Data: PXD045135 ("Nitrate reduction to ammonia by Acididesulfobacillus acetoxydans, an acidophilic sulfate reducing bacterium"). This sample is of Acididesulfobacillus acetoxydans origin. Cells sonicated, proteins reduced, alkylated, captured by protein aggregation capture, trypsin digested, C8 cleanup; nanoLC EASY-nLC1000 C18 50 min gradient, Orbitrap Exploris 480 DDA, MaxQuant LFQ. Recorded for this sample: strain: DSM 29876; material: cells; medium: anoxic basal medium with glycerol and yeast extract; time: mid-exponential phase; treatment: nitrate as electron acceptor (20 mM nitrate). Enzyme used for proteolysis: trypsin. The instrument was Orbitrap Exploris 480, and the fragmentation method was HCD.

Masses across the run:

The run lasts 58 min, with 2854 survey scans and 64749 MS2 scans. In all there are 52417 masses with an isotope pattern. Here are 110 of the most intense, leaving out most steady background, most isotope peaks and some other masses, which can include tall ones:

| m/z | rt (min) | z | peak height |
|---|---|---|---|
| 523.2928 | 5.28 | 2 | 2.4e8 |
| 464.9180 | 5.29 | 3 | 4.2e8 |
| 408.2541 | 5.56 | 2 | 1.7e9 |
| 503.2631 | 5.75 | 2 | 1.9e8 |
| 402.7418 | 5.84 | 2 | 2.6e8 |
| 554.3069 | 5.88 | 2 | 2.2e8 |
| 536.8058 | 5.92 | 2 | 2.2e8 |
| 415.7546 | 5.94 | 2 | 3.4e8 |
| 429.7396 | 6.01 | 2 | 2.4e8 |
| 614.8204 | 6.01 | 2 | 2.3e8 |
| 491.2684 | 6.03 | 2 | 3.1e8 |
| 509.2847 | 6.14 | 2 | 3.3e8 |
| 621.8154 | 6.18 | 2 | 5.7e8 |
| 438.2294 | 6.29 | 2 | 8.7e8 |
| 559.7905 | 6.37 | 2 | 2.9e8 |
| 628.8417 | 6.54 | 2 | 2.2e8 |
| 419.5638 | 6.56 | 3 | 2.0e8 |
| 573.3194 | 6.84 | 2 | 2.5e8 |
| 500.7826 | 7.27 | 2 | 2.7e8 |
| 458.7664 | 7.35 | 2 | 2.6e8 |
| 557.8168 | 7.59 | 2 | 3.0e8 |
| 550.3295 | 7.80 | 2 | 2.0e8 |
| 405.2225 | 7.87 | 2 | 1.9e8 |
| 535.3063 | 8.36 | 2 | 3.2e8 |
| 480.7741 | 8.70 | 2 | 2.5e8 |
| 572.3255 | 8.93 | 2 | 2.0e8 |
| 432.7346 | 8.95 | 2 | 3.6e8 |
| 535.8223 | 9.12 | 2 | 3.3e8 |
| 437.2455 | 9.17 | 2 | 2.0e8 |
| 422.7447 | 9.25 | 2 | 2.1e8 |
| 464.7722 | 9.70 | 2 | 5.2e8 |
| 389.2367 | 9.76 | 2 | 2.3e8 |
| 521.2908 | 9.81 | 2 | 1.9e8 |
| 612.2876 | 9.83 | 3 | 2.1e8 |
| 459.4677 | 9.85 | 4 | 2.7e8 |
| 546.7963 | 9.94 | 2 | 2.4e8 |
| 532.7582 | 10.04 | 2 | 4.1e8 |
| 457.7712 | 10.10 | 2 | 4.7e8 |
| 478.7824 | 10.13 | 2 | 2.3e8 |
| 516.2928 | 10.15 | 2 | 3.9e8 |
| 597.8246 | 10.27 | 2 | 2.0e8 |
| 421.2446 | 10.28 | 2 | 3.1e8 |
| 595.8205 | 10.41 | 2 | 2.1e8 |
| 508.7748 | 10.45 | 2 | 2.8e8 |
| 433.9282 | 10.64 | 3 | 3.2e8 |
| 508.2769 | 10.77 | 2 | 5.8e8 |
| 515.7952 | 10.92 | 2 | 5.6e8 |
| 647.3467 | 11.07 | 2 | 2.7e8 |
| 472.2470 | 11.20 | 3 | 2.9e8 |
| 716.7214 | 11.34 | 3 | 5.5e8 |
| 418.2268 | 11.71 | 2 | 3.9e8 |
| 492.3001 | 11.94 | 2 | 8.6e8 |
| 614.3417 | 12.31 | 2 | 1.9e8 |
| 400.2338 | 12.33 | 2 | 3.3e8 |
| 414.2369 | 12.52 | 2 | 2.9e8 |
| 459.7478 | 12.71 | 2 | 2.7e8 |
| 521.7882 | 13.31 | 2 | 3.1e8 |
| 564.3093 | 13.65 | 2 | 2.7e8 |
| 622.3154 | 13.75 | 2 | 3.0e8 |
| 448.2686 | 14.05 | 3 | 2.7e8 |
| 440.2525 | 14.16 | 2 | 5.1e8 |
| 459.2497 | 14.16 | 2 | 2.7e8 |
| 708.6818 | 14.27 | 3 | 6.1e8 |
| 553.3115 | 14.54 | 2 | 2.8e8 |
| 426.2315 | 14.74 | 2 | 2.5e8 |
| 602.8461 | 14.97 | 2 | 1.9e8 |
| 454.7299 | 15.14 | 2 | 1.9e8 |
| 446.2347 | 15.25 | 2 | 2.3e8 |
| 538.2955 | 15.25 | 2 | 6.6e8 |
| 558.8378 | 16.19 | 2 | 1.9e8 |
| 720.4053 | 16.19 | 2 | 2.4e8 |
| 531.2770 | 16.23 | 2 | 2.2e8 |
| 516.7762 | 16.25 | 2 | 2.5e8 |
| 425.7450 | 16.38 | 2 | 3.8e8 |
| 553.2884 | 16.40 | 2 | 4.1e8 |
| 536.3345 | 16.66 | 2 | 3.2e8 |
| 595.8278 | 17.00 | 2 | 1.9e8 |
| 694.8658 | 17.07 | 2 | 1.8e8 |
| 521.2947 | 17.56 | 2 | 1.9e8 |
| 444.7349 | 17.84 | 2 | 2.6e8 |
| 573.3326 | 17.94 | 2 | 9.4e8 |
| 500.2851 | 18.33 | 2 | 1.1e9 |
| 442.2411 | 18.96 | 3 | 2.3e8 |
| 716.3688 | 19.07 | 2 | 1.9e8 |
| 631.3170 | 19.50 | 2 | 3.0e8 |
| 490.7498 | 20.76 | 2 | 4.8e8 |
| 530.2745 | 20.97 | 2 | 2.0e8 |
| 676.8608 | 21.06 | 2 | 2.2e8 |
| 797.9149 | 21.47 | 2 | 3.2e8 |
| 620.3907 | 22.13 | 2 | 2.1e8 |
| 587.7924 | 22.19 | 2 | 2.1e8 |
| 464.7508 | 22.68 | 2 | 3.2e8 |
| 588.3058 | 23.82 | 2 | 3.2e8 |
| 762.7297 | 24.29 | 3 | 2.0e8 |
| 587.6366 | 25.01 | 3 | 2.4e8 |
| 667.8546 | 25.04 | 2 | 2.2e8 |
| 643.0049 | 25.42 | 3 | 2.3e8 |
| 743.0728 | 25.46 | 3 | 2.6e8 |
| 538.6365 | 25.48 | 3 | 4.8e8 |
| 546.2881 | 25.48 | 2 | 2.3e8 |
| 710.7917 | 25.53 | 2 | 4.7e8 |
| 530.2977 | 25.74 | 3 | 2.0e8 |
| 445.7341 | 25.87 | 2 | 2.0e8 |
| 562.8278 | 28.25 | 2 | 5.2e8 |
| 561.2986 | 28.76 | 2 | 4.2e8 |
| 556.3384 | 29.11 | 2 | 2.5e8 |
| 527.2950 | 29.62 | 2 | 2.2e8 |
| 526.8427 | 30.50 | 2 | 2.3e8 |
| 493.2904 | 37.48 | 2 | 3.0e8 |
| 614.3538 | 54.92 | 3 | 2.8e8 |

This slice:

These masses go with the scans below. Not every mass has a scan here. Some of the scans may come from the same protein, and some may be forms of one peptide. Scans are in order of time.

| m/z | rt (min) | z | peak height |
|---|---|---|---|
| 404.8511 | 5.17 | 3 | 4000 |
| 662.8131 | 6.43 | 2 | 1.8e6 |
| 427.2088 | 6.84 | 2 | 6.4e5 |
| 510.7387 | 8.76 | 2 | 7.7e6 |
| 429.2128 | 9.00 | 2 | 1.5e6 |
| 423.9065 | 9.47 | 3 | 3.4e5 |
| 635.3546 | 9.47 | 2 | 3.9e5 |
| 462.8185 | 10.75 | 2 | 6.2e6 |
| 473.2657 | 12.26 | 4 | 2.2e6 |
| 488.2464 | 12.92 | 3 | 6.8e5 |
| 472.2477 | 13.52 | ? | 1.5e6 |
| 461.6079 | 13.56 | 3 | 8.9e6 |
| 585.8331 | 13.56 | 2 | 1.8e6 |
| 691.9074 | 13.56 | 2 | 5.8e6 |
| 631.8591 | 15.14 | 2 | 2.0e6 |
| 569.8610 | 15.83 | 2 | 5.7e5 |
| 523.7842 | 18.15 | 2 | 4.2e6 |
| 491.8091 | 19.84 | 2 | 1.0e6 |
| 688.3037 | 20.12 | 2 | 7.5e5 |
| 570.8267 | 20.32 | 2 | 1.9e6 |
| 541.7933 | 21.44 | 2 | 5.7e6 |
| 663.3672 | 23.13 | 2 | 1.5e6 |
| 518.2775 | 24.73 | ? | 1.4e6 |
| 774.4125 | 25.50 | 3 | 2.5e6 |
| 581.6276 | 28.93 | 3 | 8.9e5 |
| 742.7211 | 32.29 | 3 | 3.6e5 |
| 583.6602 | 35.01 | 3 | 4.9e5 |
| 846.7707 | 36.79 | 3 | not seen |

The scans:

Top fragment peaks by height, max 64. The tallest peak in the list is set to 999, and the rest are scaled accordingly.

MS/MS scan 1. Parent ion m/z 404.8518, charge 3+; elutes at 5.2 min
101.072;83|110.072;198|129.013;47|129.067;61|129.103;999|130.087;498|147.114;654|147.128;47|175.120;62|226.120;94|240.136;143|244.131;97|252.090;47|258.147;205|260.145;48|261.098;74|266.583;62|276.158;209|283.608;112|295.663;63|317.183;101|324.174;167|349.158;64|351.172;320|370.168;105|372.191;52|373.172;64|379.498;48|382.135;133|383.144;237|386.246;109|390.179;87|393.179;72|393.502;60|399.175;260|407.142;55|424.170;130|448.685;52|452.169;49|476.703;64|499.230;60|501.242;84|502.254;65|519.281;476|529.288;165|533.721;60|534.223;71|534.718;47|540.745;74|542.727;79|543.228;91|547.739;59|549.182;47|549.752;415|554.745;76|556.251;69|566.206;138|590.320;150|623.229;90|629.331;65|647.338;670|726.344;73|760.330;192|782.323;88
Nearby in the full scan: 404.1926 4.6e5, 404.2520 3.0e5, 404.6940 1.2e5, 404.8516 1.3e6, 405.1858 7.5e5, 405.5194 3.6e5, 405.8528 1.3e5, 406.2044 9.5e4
Peak identities: no ion series assigned
Rank 1: no reliable match

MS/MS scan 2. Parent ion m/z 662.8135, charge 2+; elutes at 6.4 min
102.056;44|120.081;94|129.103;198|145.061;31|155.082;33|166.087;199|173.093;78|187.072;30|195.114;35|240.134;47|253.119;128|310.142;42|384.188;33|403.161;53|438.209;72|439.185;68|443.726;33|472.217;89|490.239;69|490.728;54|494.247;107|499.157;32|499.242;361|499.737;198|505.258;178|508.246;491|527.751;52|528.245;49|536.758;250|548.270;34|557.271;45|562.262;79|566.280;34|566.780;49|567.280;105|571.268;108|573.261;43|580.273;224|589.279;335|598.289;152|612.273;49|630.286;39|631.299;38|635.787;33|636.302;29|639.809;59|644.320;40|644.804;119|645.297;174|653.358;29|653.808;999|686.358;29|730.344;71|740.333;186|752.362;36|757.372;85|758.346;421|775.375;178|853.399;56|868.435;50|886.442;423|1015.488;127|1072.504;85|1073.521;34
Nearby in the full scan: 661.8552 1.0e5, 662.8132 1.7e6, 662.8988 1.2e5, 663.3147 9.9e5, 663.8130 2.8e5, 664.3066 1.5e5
Peak identities: 166.087 y1 +F, 253.119 y2 +S, 310.142 y3 +G, 439.185 y4 +E, 567.280 y5 +K, 752.362 y7 +GQ, 853.399 y8 +T, 505.258 y9^2+ +R, 598.289 y11^2+ +AD, 472.217 b4, 573.261 b5 +T, 630.286 b6 +G, 758.346 b7 +Q, 886.442 b8 +K, 443.726 b8^2+, 1015.488 b9 +E, 508.246 b9^2+, 1072.504 b10 +G, 536.758 b10^2+, 580.273 b11^2+ +S, 589.279 y11-H2O^2+, 612.273 b6-H2O, 740.333 b7-H2O, 868.435 b8-H2O, 499.242 b9-H2O^2+, 499.737 b9-NH3^2+, 527.751 b10-H2O^2+, 528.245 b10-NH3^2+, 571.268 b11-H2O^2+, 102.056 a1, 173.093 a2, 653.808 precursor-H2O^2+, 145.061 int(GS), 187.072 int(AD), 120.081 imm. F
Rank 1: EADRTGQKEGSF
ID confidence: very strong, 99%
Protein: PhoH-like protein (DEACI_1274, A0A8S0WRR6)

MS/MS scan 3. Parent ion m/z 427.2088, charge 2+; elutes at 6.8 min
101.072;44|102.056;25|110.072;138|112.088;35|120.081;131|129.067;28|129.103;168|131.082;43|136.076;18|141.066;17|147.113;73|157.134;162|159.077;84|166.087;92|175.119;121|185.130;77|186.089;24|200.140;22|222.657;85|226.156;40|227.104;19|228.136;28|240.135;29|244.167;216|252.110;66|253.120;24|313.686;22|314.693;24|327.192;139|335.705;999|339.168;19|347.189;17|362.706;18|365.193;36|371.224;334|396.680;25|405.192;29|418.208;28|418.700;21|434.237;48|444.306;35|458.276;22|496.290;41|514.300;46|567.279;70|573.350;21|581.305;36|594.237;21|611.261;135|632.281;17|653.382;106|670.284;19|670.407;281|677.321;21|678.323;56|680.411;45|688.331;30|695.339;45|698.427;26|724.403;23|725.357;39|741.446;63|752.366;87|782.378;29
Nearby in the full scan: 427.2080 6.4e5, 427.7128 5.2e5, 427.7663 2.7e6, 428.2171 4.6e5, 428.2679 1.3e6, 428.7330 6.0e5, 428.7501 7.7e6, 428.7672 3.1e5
Against scan 2, the neutral mass is about 471.21 Da lighter. Shared peaks include that scan's y1, y2, y5 and y7. Shifted by that mass: that scan's b6 to 159.077 (b2 here).
Peak identities: 166.087 y1 +F, 253.120 y2 +S, 567.279 y5 +KEG, 695.339 y6 +Q, 752.366 y7 +G, 159.077 b2 +TG, 688.331 b7, 677.321 y6-H2O, 678.323 y6-NH3, 339.168 y6-H2O^2+, 141.066 b2-H2O, 131.082 a2, 418.208 precursor-H2O^2+, 418.700 precursor-NH3^2+, 101.072 imm. Q, 102.056 imm. E, 120.081 imm. F
Rank 1: TGQKEGSF
ID confidence: very strong, 99%
Protein: PhoH-like protein (DEACI_1274, A0A8S0WRR6)

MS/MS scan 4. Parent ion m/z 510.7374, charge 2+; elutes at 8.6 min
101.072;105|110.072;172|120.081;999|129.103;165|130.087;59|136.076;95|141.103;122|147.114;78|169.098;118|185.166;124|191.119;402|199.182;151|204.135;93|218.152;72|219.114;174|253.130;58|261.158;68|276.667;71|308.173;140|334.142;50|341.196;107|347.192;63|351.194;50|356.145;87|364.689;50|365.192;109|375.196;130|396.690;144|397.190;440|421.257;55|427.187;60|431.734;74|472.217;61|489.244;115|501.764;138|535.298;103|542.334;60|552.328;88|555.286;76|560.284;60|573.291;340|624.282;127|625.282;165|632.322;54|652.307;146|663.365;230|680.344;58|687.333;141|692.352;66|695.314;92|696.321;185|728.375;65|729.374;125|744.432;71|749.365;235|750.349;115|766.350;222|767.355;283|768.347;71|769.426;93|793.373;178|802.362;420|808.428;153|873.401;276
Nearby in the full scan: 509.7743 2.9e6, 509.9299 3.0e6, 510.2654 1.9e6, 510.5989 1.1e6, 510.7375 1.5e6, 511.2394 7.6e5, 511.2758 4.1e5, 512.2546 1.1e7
Peak identities: 147.114 y1 +K, 218.152 y2 +A, 347.192 y3 +E, 573.291 y5 +PE, 687.333 y6 +N, 802.362 y7 +D, 873.401 y8 +A, 219.114 b2 +FA, 334.142 b3 +D, 129.103 y1-H2O, 130.087 y1-NH3, 191.119 a2, 356.145 int(PEE), 427.187 int(PEEA), 120.081 imm. F
Rank 1: FADNPEEAK
ID confidence: very strong, 99%
Protein: Succinate--CoA ligase [ADP-forming] subunit beta (sucC, A0A8S0WFY4)
Further peaks fit a co-eluting peptide: VAHINQVNYNNGGK, charge 3, m/z 509.93; its peaks: 204.135 y2, 261.158 y3, 308.173 b3, 421.257 b4, 489.244 y5, 535.298 b5, 652.307 y6, 663.365 b6, 766.350 y7

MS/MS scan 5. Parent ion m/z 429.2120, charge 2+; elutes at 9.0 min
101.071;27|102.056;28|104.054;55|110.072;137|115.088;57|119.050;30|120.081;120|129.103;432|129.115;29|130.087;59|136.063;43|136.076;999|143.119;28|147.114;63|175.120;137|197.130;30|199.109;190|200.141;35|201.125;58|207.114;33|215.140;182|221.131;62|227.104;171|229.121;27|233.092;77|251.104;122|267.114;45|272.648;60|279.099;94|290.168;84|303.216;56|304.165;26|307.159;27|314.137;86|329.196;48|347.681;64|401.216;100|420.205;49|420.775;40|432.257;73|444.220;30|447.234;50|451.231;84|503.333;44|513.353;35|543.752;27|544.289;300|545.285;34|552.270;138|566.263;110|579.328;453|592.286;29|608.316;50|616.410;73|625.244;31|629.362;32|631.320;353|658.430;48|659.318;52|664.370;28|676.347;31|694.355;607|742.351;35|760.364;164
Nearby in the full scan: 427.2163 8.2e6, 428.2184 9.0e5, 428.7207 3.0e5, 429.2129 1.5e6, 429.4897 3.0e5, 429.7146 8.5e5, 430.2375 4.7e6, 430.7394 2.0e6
Peak identities: 175.120 y1 +R, 447.234 y5, 544.289 y6 +P, 272.648 y6^2+, 631.320 y7 +S, 760.364 y8 +E, 227.104 b2 +PE, 314.137 b3 +S, 307.159 y7-H2O^2+, 742.351 y8-H2O, 199.109 a2, 420.205 precursor-H2O^2+, 102.056 imm. E, 129.115 imm. R
Rank 1: PESPGASGR
ID confidence: very strong, 99%
Protein: tRNA (guanine-N(1)-)-methyltransferase (trmD, A0A8S0X0Q5)

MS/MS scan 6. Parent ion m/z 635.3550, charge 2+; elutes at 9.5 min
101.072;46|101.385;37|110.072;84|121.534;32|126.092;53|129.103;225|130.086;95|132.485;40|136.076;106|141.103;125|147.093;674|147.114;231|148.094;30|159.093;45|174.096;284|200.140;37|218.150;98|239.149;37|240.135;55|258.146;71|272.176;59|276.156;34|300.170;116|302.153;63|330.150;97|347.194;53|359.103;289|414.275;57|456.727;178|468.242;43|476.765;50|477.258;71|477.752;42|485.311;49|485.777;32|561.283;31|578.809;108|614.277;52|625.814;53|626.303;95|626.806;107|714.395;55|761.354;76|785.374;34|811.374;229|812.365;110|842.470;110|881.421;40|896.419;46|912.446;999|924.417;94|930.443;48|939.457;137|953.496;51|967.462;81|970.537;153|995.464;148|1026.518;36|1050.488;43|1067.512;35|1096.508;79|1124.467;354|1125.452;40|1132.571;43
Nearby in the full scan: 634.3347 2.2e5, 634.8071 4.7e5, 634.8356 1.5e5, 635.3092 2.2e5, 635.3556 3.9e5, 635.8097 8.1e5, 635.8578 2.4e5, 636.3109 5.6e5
Peak identities: 147.114 y1 +K, 218.150 y2 +A, 414.275 y4 +PV, 485.311 y5 +A, 714.395 y7 +ND, 842.470 y8 +K, 970.537 y9 +Q, 485.777 y9^2+, 578.809 y10^2+ +W, 300.170 b2 +LW, 953.496 b8, 129.103 y1-H2O, 130.086 y1-NH3, 200.140 y2-H2O, 476.765 y9-H2O^2+, 477.258 y9-NH3^2+, 468.242 b8-H2O^2+, 272.176 a2, 101.072 imm. Q, 159.093 imm. W
Rank 1: LWQKNDAPVAK
ID confidence: very strong, 99%
Protein: Uncharacterized protein (DEACI_2526, A0A8S0XC10)

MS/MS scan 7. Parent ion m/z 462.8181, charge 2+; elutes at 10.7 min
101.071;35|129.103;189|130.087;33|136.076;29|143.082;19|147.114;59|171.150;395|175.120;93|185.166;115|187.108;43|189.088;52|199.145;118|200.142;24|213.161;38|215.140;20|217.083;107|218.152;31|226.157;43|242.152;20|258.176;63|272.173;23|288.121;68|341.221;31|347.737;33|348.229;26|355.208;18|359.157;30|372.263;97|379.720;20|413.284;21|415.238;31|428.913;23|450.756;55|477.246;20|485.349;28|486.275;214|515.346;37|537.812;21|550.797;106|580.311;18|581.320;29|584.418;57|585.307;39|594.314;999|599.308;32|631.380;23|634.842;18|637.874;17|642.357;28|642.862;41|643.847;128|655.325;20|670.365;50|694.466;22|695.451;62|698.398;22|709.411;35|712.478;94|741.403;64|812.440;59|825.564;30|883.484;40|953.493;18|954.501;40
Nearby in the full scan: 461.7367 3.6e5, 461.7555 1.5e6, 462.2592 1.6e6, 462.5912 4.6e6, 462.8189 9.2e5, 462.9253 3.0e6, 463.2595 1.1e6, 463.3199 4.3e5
Peak identities: 147.114 y1 +K, 372.263 y3 +PK, 485.349 y4 +L, 584.418 y5 +V, 712.478 y6 +Q, 825.564 y7 +L, 413.284 y7^2+, 213.161 b2 +VL, 341.221 b3 +Q, 129.103 y1-H2O, 130.087 y1-NH3, 695.451 y6-NH3, 348.229 y6-NH3^2+, 185.166 a2, 101.071 imm. Q
Rank 1: VLQVLPKK
ID confidence: very strong, 99%
Protein: Large ribosomal subunit protein uL24 (rplX, A0A8S0WEI2)

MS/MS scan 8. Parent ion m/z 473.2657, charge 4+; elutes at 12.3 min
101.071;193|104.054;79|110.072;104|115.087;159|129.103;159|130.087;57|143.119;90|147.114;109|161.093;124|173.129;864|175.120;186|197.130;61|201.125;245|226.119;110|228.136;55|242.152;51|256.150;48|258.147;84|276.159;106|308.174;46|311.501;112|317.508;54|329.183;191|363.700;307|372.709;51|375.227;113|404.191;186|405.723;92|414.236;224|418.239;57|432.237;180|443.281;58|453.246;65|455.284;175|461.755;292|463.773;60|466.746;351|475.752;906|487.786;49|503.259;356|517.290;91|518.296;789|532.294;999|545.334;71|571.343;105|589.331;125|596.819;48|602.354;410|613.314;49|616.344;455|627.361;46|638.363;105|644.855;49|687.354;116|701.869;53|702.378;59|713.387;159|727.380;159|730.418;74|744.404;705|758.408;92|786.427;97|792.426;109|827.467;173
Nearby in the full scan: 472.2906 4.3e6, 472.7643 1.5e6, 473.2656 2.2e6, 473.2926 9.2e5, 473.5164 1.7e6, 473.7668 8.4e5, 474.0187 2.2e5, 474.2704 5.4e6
Peak identities: 147.114 y1 +K, 276.159 y2 +E, 375.227 y3 +V, 545.334 y5 +GI, 602.354 y6 +G, 730.418 y7 +Q, 827.467 y8 +P, 414.236 y8^2+, 432.237 b7^2+, 475.752 b8^2+ +S, 317.508 b8^3+, 532.294 b9^2+ +L, 644.855 b11^2+ +PQ, 701.869 b13^2+ +GG, 758.408 b14^2+ +I, 129.103 y1-H2O, 130.087 y1-NH3, 258.147 y2-H2O, 713.387 y7-NH3, 405.723 y8-NH3^2+, 466.746 b8-H2O^2+, 228.136 int(GGI), 329.183 int(QSL), 453.246 int(PQGGI), 101.071 imm. Q, 110.072 imm. H
Rank 1: RHTRPSQSLPQGGIVEK
ID confidence: very strong, 99%
Protein: Large ribosomal subunit protein uL24 (rplX, A0A8S0WEI2)

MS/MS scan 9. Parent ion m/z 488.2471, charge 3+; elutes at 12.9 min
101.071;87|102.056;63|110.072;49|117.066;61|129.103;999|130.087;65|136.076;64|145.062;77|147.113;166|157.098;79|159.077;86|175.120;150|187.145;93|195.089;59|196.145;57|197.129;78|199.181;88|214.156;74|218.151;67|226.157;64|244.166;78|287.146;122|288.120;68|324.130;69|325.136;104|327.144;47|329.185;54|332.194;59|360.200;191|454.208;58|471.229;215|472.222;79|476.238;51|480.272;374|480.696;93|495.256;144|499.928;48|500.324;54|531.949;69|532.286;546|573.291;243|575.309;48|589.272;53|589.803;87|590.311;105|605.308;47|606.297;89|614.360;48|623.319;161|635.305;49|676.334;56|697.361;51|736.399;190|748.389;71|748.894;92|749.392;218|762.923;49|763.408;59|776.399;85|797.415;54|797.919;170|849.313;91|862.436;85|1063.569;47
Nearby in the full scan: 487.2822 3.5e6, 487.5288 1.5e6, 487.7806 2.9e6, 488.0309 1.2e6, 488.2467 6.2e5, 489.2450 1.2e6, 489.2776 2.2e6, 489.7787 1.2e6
Compared with scan 4, this peptide measures about 442.26 Da heavier. Recurring here: scan 4's y1, y2 and y5. Moved by the same mass: that scan's b3 to 776.399 (b8 here).
Peak identities: 147.113 y1 +K, 218.151 y2 +A, 476.238 y4 +EE, 573.291 y5 +P, 287.146 y5^2+, 145.062 b2 +SG, 776.399 b8, 129.103 y1-H2O, 130.087 y1-NH3, 329.185 y3-H2O, 117.066 a2, 102.056 imm. E
Rank 1: SGGIKFADNPEEAK
ID confidence: strong, 90%
Protein: Succinate--CoA ligase [ADP-forming] subunit beta (sucC, A0A8S0WFY4)

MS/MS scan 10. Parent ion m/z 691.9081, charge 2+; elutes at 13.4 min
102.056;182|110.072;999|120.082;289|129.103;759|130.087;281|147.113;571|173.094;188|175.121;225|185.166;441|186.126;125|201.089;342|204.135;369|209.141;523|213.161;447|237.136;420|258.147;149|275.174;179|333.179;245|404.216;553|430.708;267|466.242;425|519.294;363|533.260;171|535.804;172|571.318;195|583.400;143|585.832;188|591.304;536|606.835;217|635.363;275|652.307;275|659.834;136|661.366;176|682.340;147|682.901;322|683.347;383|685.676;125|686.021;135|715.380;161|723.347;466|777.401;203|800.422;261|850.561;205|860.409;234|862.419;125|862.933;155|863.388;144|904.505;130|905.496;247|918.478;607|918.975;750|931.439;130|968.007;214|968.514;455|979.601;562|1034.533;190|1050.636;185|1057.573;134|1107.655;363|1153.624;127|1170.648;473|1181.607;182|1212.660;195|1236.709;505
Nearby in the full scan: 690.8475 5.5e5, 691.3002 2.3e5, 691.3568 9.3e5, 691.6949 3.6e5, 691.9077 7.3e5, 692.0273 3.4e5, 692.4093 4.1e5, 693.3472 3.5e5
Peak identities: 147.113 y1 +K, 333.179 y3 +GE, 404.216 y4 +A, 533.260 y5 +E, 800.422 y8 +PAV, 1057.573 y10 +TR, 1170.648 y11 +L, 585.832 y11^2+, 635.363 y12^2+ +V, 213.161 b2 +IV, 583.400 b5 +LTR, 850.561 b8 +PAV, 979.601 b9 +E, 1050.636 b10 +A, 1107.655 b11 +G, 1236.709 b12 +E, 129.103 y1-H2O, 130.087 y1-NH3, 258.147 y2-H2O, 1153.624 y11-NH3, 185.166 a2, 682.901 precursor-H2O^2+, 102.056 imm. E
Rank 1: IVLTRPAVEAGEK
ID confidence: very strong, 99%
Protein: PhoH-like protein (DEACI_1274, A0A8S0WRR6)
Further peaks fit a co-eluting peptide: HVLVRHEQAAAHAADGYAR, charge 3, m/z 691.36; its peaks: 175.121 y1, 237.136 b2, 466.242 y4, 652.307 y6, 723.347 y7, 860.409 y8, 931.439 y9, 1212.660 b11

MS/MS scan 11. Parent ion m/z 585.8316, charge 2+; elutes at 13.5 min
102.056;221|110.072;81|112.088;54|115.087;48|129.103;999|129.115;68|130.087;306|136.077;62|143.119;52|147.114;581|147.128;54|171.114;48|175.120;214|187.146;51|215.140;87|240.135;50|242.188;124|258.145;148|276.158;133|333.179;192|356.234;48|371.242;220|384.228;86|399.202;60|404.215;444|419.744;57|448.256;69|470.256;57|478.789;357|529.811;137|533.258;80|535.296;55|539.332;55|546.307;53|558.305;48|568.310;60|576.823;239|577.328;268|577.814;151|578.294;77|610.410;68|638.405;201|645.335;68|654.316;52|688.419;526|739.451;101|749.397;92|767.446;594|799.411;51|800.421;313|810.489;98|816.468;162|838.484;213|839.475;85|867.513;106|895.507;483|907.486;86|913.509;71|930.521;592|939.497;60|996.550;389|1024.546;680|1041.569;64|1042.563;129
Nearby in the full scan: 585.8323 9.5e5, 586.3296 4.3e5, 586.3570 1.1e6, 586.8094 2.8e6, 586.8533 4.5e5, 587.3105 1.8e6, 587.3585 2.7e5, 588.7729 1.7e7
Compared with scan 10, the neutral mass is about 212.15 Da lighter. The two peak together, so the shorter may have broken off the longer in the ion source. Recurring here: that scan's y1, y3, y4, y5 and y8. Shifted by that mass: scan 10's b5 to 371.242 (b3 here), b8 to 638.405 (b6 here), b9 to 767.446 (b7 here), b10 to 838.484 (b8 here), b11 to 895.507 (b9 here).
Peak identities: 147.114 y1 +K, 276.158 y2 +E, 333.179 y3 +G, 404.215 y4 +A, 533.258 y5 +E, 800.421 y8 +PAV, 215.140 b2 +LT, 371.242 b3 +R, 539.332 b5 +PA, 638.405 b6 +V, 767.446 b7 +E, 384.228 b7^2+, 838.484 b8 +A, 419.744 b8^2+, 895.507 b9 +G, 448.256 b9^2+, 1024.546 b10 +E, 129.103 y1-H2O, 130.087 y1-NH3, 258.145 y2-H2O, 939.497 y9-NH3, 470.256 y9-NH3^2+, 187.146 a2, 610.410 a6, 739.451 a7, 810.489 a8, 867.513 a9, 996.550 a10, 576.823 precursor-H2O^2+, 143.119 int(AV-CO), 171.114 int(AV), 102.056 imm. E, 112.088 imm. R-NH3, 129.115 imm. R, 577.328 precursor-H2O^2+ isotope
Rank 1: LTRPAVEAGEK
ID confidence: very strong, 99%
Protein: PhoH-like protein (DEACI_1274, A0A8S0WRR6)

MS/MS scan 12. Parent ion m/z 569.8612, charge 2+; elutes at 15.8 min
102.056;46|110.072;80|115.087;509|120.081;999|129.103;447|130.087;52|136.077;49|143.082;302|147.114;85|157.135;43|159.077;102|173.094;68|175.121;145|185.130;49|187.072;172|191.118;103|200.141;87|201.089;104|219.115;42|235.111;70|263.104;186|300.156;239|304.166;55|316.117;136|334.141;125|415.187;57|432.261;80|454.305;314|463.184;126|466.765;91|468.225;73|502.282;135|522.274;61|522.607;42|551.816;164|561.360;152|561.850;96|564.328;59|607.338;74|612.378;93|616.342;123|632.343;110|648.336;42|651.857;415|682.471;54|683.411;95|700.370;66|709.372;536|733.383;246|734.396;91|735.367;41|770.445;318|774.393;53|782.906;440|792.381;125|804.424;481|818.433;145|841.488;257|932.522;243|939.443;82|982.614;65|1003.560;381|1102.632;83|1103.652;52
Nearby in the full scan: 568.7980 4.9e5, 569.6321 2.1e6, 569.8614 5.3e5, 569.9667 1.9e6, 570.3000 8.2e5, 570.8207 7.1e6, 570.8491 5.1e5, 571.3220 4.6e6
Peak identities: 175.121 y1 +R, 770.445 y7, 982.614 y9 +IV, 682.471 b6
Rank 1: RIVLLSPQGR
ID confidence: strong, 90%
Protein: tRNA (guanine-N(1)-)-methyltransferase (trmD, A0A8S0X0Q5)
Further peaks fit a co-eluting peptide: AAFDAEVAKATAEKER, charge 3, m/z 569.63; its peaks: 143.082 b2, 733.383 y6, 804.424 y7, 932.522 y8, 1003.560 y9

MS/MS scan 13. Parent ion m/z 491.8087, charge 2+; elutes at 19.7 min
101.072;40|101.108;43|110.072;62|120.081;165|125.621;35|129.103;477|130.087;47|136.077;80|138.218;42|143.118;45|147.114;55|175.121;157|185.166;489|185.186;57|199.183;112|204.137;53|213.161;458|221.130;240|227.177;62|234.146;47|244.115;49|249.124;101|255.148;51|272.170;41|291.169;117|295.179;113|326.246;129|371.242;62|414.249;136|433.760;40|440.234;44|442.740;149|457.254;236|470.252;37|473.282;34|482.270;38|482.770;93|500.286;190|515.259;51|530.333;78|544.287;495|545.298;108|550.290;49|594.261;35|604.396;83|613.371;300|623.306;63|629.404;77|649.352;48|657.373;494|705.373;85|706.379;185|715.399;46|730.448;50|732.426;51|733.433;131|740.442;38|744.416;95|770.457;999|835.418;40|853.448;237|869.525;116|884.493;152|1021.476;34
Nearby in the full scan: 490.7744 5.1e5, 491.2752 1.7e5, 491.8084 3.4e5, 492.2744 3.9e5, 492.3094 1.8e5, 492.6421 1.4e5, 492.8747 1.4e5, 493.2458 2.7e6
Peak identities: 175.121 y1 +R, 457.254 y4 +PQG, 544.287 y5 +S, 657.373 y6 +L, 770.457 y7 +L, 869.525 y8 +V, 213.161 b2 +IV, 326.246 b3 +L, 185.166 a2, 199.183 int(LL-CO), 227.177 int(LL), 101.072 imm. Q
Rank 1: IVLLSPQGR
ID confidence: very strong, 99%
Protein: tRNA (guanine-N(1)-)-methyltransferase (trmD, A0A8S0X0Q5)

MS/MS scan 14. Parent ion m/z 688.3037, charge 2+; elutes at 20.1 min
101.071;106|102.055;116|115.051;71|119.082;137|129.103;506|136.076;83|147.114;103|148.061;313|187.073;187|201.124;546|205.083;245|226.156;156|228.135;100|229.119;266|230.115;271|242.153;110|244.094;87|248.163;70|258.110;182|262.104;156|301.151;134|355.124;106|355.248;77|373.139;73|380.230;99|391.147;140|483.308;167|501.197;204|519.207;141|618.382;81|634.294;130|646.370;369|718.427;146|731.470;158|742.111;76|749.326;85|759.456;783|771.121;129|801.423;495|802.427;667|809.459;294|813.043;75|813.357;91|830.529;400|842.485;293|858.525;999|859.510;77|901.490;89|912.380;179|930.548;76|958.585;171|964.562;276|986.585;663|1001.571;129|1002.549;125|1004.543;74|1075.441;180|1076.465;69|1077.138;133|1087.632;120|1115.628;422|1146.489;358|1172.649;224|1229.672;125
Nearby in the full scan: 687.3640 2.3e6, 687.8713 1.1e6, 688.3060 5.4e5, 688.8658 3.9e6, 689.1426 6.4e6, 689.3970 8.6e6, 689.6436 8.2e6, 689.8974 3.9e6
Peak identities: 634.294 y5, 749.326 y6 +D, 912.380 y7 +Y, 1075.441 y8 +Y, 1146.489 y9 +A, 230.115 b2 +TQ, 301.151 b3 +A, 101.071 imm. Q, 102.055 imm. E, 136.076 imm. Y
Rank 1: TQAYYDSGEWR
ID confidence: strong, 90%
Protein: Oxidoreductase domain protein (DEACI_3301, A0A8S0WHE0)

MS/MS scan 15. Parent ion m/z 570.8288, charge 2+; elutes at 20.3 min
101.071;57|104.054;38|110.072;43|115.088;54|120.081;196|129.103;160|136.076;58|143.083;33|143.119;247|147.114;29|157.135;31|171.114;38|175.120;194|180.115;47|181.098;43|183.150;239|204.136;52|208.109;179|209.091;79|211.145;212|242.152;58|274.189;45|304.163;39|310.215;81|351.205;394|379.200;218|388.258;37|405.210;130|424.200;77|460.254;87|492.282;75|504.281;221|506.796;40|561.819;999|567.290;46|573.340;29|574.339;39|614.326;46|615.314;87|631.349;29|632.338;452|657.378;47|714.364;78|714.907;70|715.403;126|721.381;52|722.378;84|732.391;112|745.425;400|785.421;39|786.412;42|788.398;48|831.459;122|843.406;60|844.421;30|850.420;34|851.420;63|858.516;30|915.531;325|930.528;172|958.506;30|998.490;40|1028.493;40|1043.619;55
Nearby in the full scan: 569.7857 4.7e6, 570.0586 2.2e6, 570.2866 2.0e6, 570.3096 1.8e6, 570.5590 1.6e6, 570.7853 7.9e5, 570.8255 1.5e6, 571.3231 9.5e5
Peak identities: 175.120 y1 +R, 304.163 y2 +E, 405.210 y3 +T, 504.281 y4 +V, 632.338 y5 +Q, 745.425 y6 +L, 858.516 y7 +L, 915.531 y8 +G, 506.796 y9^2+ +P, 614.326 y5-H2O, 615.314 y5-NH3, 208.109 b2-H2O, 209.091 b2-NH3, 379.200 b4-NH3, 492.282 b5-NH3, 101.071 a1, 561.819 precursor-H2O^2+, 143.119 int(GL-CO), 171.114 int(GL), 242.152 int(LQ)
Rank 1: QPGLLQVTER
ID confidence: very strong, 99%
Protein: Succinate--CoA ligase [ADP-forming] subunit beta (sucC, A0A8S0WFY4)

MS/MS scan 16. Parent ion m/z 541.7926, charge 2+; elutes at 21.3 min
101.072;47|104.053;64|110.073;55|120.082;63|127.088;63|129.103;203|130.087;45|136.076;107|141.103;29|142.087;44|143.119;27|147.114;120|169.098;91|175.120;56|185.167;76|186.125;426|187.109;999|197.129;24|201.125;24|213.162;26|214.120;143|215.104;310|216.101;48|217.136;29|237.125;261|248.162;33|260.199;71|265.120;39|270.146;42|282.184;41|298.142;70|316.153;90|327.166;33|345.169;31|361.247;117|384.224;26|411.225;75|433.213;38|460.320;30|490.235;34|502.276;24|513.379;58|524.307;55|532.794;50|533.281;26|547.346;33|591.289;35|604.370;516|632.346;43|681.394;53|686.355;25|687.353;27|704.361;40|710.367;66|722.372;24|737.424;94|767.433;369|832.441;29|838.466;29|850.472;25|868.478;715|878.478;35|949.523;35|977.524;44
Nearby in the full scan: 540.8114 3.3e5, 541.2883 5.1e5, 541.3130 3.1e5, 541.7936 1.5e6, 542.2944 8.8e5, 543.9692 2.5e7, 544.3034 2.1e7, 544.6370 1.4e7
Peak identities: 147.114 y1 +K, 260.199 y2 +L, 361.247 y3 +T, 460.320 y4 +V, 547.346 y5 +S, 604.370 y6 +G, 767.433 y7 +Y, 384.224 y7^2+, 868.478 y8 +T, 215.104 b2 +DV, 316.153 b3 +T, 129.103 y1-H2O, 130.087 y1-NH3, 850.472 y8-H2O, 298.142 b3-H2O, 187.109 a2, 532.794 precursor-H2O^2+, 533.281 precursor-NH3^2+, 201.125 int(VT), 237.125 int(TY-CO), 265.120 int(TY), 136.076 imm. Y
Rank 1: DVTYGSVTLK
ID confidence: very strong, 99%
Protein: Uncharacterized protein (DEACI_2526, A0A8S0XC10)

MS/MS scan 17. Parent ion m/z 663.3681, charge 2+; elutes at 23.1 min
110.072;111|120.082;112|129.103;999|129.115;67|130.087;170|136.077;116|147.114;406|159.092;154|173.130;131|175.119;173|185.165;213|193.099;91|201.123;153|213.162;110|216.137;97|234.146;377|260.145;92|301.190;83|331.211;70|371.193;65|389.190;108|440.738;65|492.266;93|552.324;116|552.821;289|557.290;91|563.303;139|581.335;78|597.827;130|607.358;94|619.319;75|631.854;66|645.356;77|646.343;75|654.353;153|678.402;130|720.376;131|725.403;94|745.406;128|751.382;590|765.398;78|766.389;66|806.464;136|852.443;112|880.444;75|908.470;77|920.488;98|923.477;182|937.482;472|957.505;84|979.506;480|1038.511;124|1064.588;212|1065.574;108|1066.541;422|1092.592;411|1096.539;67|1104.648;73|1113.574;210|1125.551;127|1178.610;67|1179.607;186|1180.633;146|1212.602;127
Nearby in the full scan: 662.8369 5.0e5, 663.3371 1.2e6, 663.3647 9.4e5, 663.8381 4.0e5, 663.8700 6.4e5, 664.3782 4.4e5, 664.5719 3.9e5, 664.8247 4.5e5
Peak identities: 147.114 y1 +K, 234.146 y2 +S, 581.335 y5 +YAL, 1113.574 y9, 557.290 y9^2+, 213.162 b2 +LV, 745.406 b6, 908.470 b7 +Y, 979.506 b8 +A, 1092.592 b9 +L, 1179.607 b10 +S, 129.103 y1-H2O, 130.087 y1-NH3, 216.137 y2-H2O, 1096.539 y9-NH3, 597.827 y10-H2O^2+, 185.165 a2, 1064.588 a9, 654.353 precursor-H2O^2+, 120.082 imm. F, 129.115 imm. R, 136.077 imm. Y
Rank 1: LVNFRDYALSK
ID confidence: very strong, 99%
Protein: tRNA (guanine-N(1)-)-methyltransferase (trmD, A0A8S0X0Q5)

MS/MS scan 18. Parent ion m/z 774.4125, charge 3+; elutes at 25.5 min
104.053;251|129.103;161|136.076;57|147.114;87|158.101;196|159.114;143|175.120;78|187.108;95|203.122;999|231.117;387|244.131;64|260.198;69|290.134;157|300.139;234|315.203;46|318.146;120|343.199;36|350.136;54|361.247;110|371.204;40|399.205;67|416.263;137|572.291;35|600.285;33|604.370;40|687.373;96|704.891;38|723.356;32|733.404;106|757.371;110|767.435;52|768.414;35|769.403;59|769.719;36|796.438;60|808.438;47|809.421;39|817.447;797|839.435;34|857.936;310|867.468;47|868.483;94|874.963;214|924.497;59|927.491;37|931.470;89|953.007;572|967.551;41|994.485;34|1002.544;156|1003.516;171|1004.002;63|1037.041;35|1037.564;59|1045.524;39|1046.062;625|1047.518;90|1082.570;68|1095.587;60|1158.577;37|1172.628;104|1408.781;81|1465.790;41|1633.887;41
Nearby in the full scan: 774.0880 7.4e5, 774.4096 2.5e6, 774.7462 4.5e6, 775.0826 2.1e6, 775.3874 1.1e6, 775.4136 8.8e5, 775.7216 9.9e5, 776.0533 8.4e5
Compared with scan 16, the neutral mass is about 1238.65 Da heavier. The peaks in common include scan 16's y1, y2, y3, y6, y7 and y8.
Peak identities: 147.114 y1 +K, 260.198 y2 +L, 361.247 y3 +T, 604.370 y6 +GSV, 767.435 y7 +Y, 868.483 y8 +T, 967.551 y9 +V, 1082.570 y10 +D, 1408.781 y13 +PTK, 704.891 y13^2+, 1465.790 y14 +G, 733.404 y14^2+, 1633.887 y16 +PA, 817.447 y16^2+, 874.963 y17^2+ +D, 924.497 y18^2+ +V, 953.007 y19^2+ +G, 1002.544 y20^2+ +V, 1046.062 y21^2+ +S, 1095.587 y22^2+ +V, 231.117 b2 +MV, 318.146 b3 +S, 129.103 y1-H2O, 808.438 y16-H2O^2+, 300.139 b3-H2O, 399.205 b4-H2O, 203.122 a2, 768.414 precursor-H2O^3+, 159.114 int(VS-CO), 187.108 int(VS), 244.131 int(KD), 343.199 int(KDV), 104.053 imm. M, 136.076 imm. Y
Rank 1: MVSVGVDPAGPTKDVTYGSVTLK
ID confidence: very strong, 99%
Protein: Uncharacterized protein (DEACI_2526, A0A8S0XC10)

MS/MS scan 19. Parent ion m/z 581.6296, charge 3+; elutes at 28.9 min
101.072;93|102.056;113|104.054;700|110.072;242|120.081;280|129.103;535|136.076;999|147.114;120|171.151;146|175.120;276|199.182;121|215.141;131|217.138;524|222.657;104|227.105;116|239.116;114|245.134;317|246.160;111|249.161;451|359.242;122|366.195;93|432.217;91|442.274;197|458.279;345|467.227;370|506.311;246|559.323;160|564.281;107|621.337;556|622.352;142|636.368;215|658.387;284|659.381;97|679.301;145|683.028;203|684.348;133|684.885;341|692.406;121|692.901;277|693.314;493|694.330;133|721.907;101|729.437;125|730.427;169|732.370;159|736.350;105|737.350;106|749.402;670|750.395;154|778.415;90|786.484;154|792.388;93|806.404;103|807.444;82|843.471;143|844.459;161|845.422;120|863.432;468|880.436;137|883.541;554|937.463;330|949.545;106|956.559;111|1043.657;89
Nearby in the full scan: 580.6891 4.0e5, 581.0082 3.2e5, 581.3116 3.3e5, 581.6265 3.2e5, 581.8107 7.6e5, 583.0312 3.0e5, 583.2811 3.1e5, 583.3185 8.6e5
Peak identities: 175.120 y1 +R, 246.160 y2 +A, 359.242 y3 +I, 506.311 y4 +F, 621.337 y5 +D, 749.402 y6 +Q, 880.436 y7 +M, 937.463 y8 +G, 239.116 b2 +TH, 467.227 b4 +ID, 564.281 b5 +P, 806.404 b7 +EL, 863.432 b8 +G, 432.217 b8^2+, 732.370 y6-NH3, 366.195 y6-H2O^2+, 845.422 b8-H2O, 778.415 a7, 101.072 imm. Q, 102.056 imm. E, 104.054 imm. M, 110.072 imm. H, 120.081 imm. F
Rank 1: THIDPELGMQDFIAR
ID confidence: very strong, 99%
Protein: Succinate--CoA ligase [ADP-forming] subunit beta (sucC, A0A8S0WFY4)

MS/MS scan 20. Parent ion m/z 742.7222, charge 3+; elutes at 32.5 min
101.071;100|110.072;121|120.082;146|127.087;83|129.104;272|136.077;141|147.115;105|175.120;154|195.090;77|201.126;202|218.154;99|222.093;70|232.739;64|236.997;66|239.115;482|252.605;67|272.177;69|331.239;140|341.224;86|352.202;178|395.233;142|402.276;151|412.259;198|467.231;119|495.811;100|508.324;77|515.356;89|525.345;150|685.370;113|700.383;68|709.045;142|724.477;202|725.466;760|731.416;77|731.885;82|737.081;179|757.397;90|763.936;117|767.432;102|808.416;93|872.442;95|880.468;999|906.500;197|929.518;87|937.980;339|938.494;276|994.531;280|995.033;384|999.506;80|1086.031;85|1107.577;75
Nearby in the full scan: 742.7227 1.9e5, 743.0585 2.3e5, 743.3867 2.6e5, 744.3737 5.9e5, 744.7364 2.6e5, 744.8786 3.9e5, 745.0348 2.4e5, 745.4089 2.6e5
Relative to scan 19, this peptide measures about 483.28 Da heavier. Recurring here: scan 19's b2, b4 and y1.
Peak identities: 175.120 y1 +R, 767.432 y13^2+, 880.468 y15^2+ +PE, 937.980 y16^2+ +D, 994.531 y17^2+ +I, 239.115 b2 +TH, 352.202 b3 +I, 467.231 b4 +D, 101.071 imm. Q, 110.072 imm. H, 120.082 imm. F, 995.033 y17^2+ isotope
Rank 1: THIDPELGMQDFIAREVVR
ID confidence: weak, 60%
Runners-up: something else (weak, 40%)
Protein: Succinate--CoA ligase [ADP-forming] subunit beta (sucC, A0A8S0WFY4), if the peptide is right

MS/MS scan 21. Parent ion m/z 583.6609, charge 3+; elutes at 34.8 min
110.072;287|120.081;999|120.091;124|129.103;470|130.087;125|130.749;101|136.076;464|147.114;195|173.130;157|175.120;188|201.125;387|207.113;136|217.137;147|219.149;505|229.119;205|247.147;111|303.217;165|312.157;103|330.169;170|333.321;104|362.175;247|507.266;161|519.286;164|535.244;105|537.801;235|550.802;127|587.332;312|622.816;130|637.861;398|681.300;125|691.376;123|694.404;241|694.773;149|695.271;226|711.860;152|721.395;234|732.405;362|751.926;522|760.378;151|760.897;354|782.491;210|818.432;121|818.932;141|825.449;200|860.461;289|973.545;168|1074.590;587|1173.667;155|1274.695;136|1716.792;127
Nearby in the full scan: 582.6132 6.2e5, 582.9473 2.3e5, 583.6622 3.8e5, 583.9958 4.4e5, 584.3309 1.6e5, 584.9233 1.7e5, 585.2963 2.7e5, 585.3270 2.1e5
Peak identities: 147.114 y1 +K, 303.217 y2 +R, 519.286 y4 +TD, 732.405 y6 +NV, 860.461 y7 +Q, 973.545 y8 +L, 1074.590 y9 +T, 537.801 y9^2+, 1173.667 y10 +V, 587.332 y10^2+, 1274.695 y11 +T, 637.861 y11^2+, 694.404 y12^2+ +L, 751.926 y13^2+ +D, 825.449 y14^2+ +F, 247.147 b2 +VF, 362.175 b3 +D, 129.103 y1-H2O, 130.087 y1-NH3, 219.149 a2, 173.130 int(TV-CO), 201.125 int(TV), 229.119 int(DL), 312.157 int(DLT-H2O), 330.169 int(DLT), 120.081 imm. F
Rank 1: VFDLTVTLQNVTDRK
ID confidence: very strong, 99%
Protein: Uncharacterized protein (DEACI_2526, A0A8S0XC10)

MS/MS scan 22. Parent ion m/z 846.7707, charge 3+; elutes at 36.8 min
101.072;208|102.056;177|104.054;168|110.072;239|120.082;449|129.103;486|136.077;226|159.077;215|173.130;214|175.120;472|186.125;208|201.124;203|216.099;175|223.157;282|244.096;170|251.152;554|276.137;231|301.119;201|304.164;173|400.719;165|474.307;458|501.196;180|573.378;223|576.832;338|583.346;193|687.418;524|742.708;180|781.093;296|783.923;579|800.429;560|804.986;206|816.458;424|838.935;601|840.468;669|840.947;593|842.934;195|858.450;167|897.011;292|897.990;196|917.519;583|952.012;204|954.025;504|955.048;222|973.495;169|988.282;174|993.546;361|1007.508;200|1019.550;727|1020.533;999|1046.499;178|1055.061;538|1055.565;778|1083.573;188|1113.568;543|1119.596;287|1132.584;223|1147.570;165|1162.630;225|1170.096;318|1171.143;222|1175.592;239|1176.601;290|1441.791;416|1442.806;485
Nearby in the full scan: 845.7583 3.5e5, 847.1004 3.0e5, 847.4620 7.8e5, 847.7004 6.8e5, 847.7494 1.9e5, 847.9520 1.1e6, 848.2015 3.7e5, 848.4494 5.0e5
Peak identities: 175.120 y1 +R, 304.164 y2 +E, 576.832 y9^2+, 783.923 y13^2+, 840.468 y14^2+ +L, 897.011 y15^2+ +L, 954.025 y16^2+ +N, 1019.550 y17^2+ +M, 1055.061 y18^2+ +A, 1119.596 y19^2+ +E, 1176.601 y20^2+ +N, 301.119 b3 +DAN, 501.196 b5 +EA, 159.077 a2, 102.056 imm. E, 104.054 imm. M, 110.072 imm. H, 1055.565 y18^2+ isotope
Rank 1: DANEAMNLLGLEDSHLRLLEER
ID confidence: strong, 90%
Protein: PhoH-like protein (DEACI_1274, A0A8S0WRR6)
Further peaks fit a co-eluting peptide: ILNMHGHENPYLLHKELGELMTENVTVVR, charge 4, m/z 847.45; its peaks: 474.307 y4, 573.378 y5, 687.418 y6, 1046.499 b9

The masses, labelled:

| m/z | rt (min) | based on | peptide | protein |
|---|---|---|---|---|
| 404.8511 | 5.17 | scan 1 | unassigned | - |
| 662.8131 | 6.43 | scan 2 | EADRTGQKEGSF | PhoH-like protein (A0A8S0WRR6) |
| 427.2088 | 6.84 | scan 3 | TGQKEGSF | PhoH-like protein (A0A8S0WRR6) |
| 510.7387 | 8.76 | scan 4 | FADNPEEAK | sucC |
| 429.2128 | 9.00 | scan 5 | PESPGASGR | trmD |
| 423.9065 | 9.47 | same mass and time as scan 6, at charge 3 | LWQKNDAPVAK | Uncharacterized protein (A0A8S0XC10) |
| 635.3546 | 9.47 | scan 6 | LWQKNDAPVAK | Uncharacterized protein (A0A8S0XC10) |
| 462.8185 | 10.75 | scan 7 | VLQVLPKK | rplX |
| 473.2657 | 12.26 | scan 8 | RHTRPSQSLPQGGIVEK | rplX |
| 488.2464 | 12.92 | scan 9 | SGGIKFADNPEEAK | sucC |
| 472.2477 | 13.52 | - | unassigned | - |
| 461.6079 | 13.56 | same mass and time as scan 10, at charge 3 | IVLTRPAVEAGEK | PhoH-like protein (A0A8S0WRR6) |
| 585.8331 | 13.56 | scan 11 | LTRPAVEAGEK | PhoH-like protein (A0A8S0WRR6) |
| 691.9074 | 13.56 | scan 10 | IVLTRPAVEAGEK | PhoH-like protein (A0A8S0WRR6) |
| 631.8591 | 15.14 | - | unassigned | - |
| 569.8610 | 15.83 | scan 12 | RIVLLSPQGR | trmD |
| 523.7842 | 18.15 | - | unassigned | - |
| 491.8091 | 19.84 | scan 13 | IVLLSPQGR | trmD |
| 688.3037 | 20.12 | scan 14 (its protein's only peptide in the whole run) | TQAYYDSGEWR | Oxidoreductase domain protein (A0A8S0WHE0) (rests on one peptide) |
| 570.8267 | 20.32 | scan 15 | QPGLLQVTER | sucC |
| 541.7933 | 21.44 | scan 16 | DVTYGSVTLK | Uncharacterized protein (A0A8S0XC10) |
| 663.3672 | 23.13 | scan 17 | LVNFRDYALSK | trmD |
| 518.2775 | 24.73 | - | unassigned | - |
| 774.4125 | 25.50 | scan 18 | MVSVGVDPAGPTKDVTYGSVTLK | Uncharacterized protein (A0A8S0XC10) |
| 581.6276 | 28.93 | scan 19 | THIDPELGMQDFIAR | sucC |
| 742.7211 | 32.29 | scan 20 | THIDPELGMQDFIAREVVR (uncertain) | sucC, if the peptide is right |
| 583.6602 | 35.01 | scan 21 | VFDLTVTLQNVTDRK | Uncharacterized protein (A0A8S0XC10) |
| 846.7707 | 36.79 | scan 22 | DANEAMNLLGLEDSHLRLLEER | PhoH-like protein (A0A8S0WRR6) |

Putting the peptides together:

- Scans 2, 3, 10, 11 and 22: 5 peptides of PhoH-like protein (DEACI_1274, A0A8S0WRR6). These scans cover residues 3-24, 152-164 and 307-318 of its 318 residues.
- Scans 4, 9, 15 and 19: 4 peptides of Succinate--CoA ligase [ADP-forming] subunit beta (sucC, A0A8S0WFY4). These scans cover residues 56-69, 136-150 and 216-225 of its 371 residues. Scan 20 may belong here too.
- Scans 5, 12, 13 and 17: 4 peptides of tRNA (guanine-N(1)-)-methyltransferase (trmD, A0A8S0X0Q5). These scans cover residues 34-44 and 74-92 of its 283 residues.
- Scans 6, 16, 18 and 21: 4 peptides of Uncharacterized protein (DEACI_2526, A0A8S0XC10). These scans cover residues 31-41, 49-71 and 80-94 of its 187 residues.
- Scans 7 and 8: 2 peptides of Large ribosomal subunit protein uL24 (rplX, A0A8S0WEI2). These scans cover residues 30-37 and 50-66 of its 111 residues.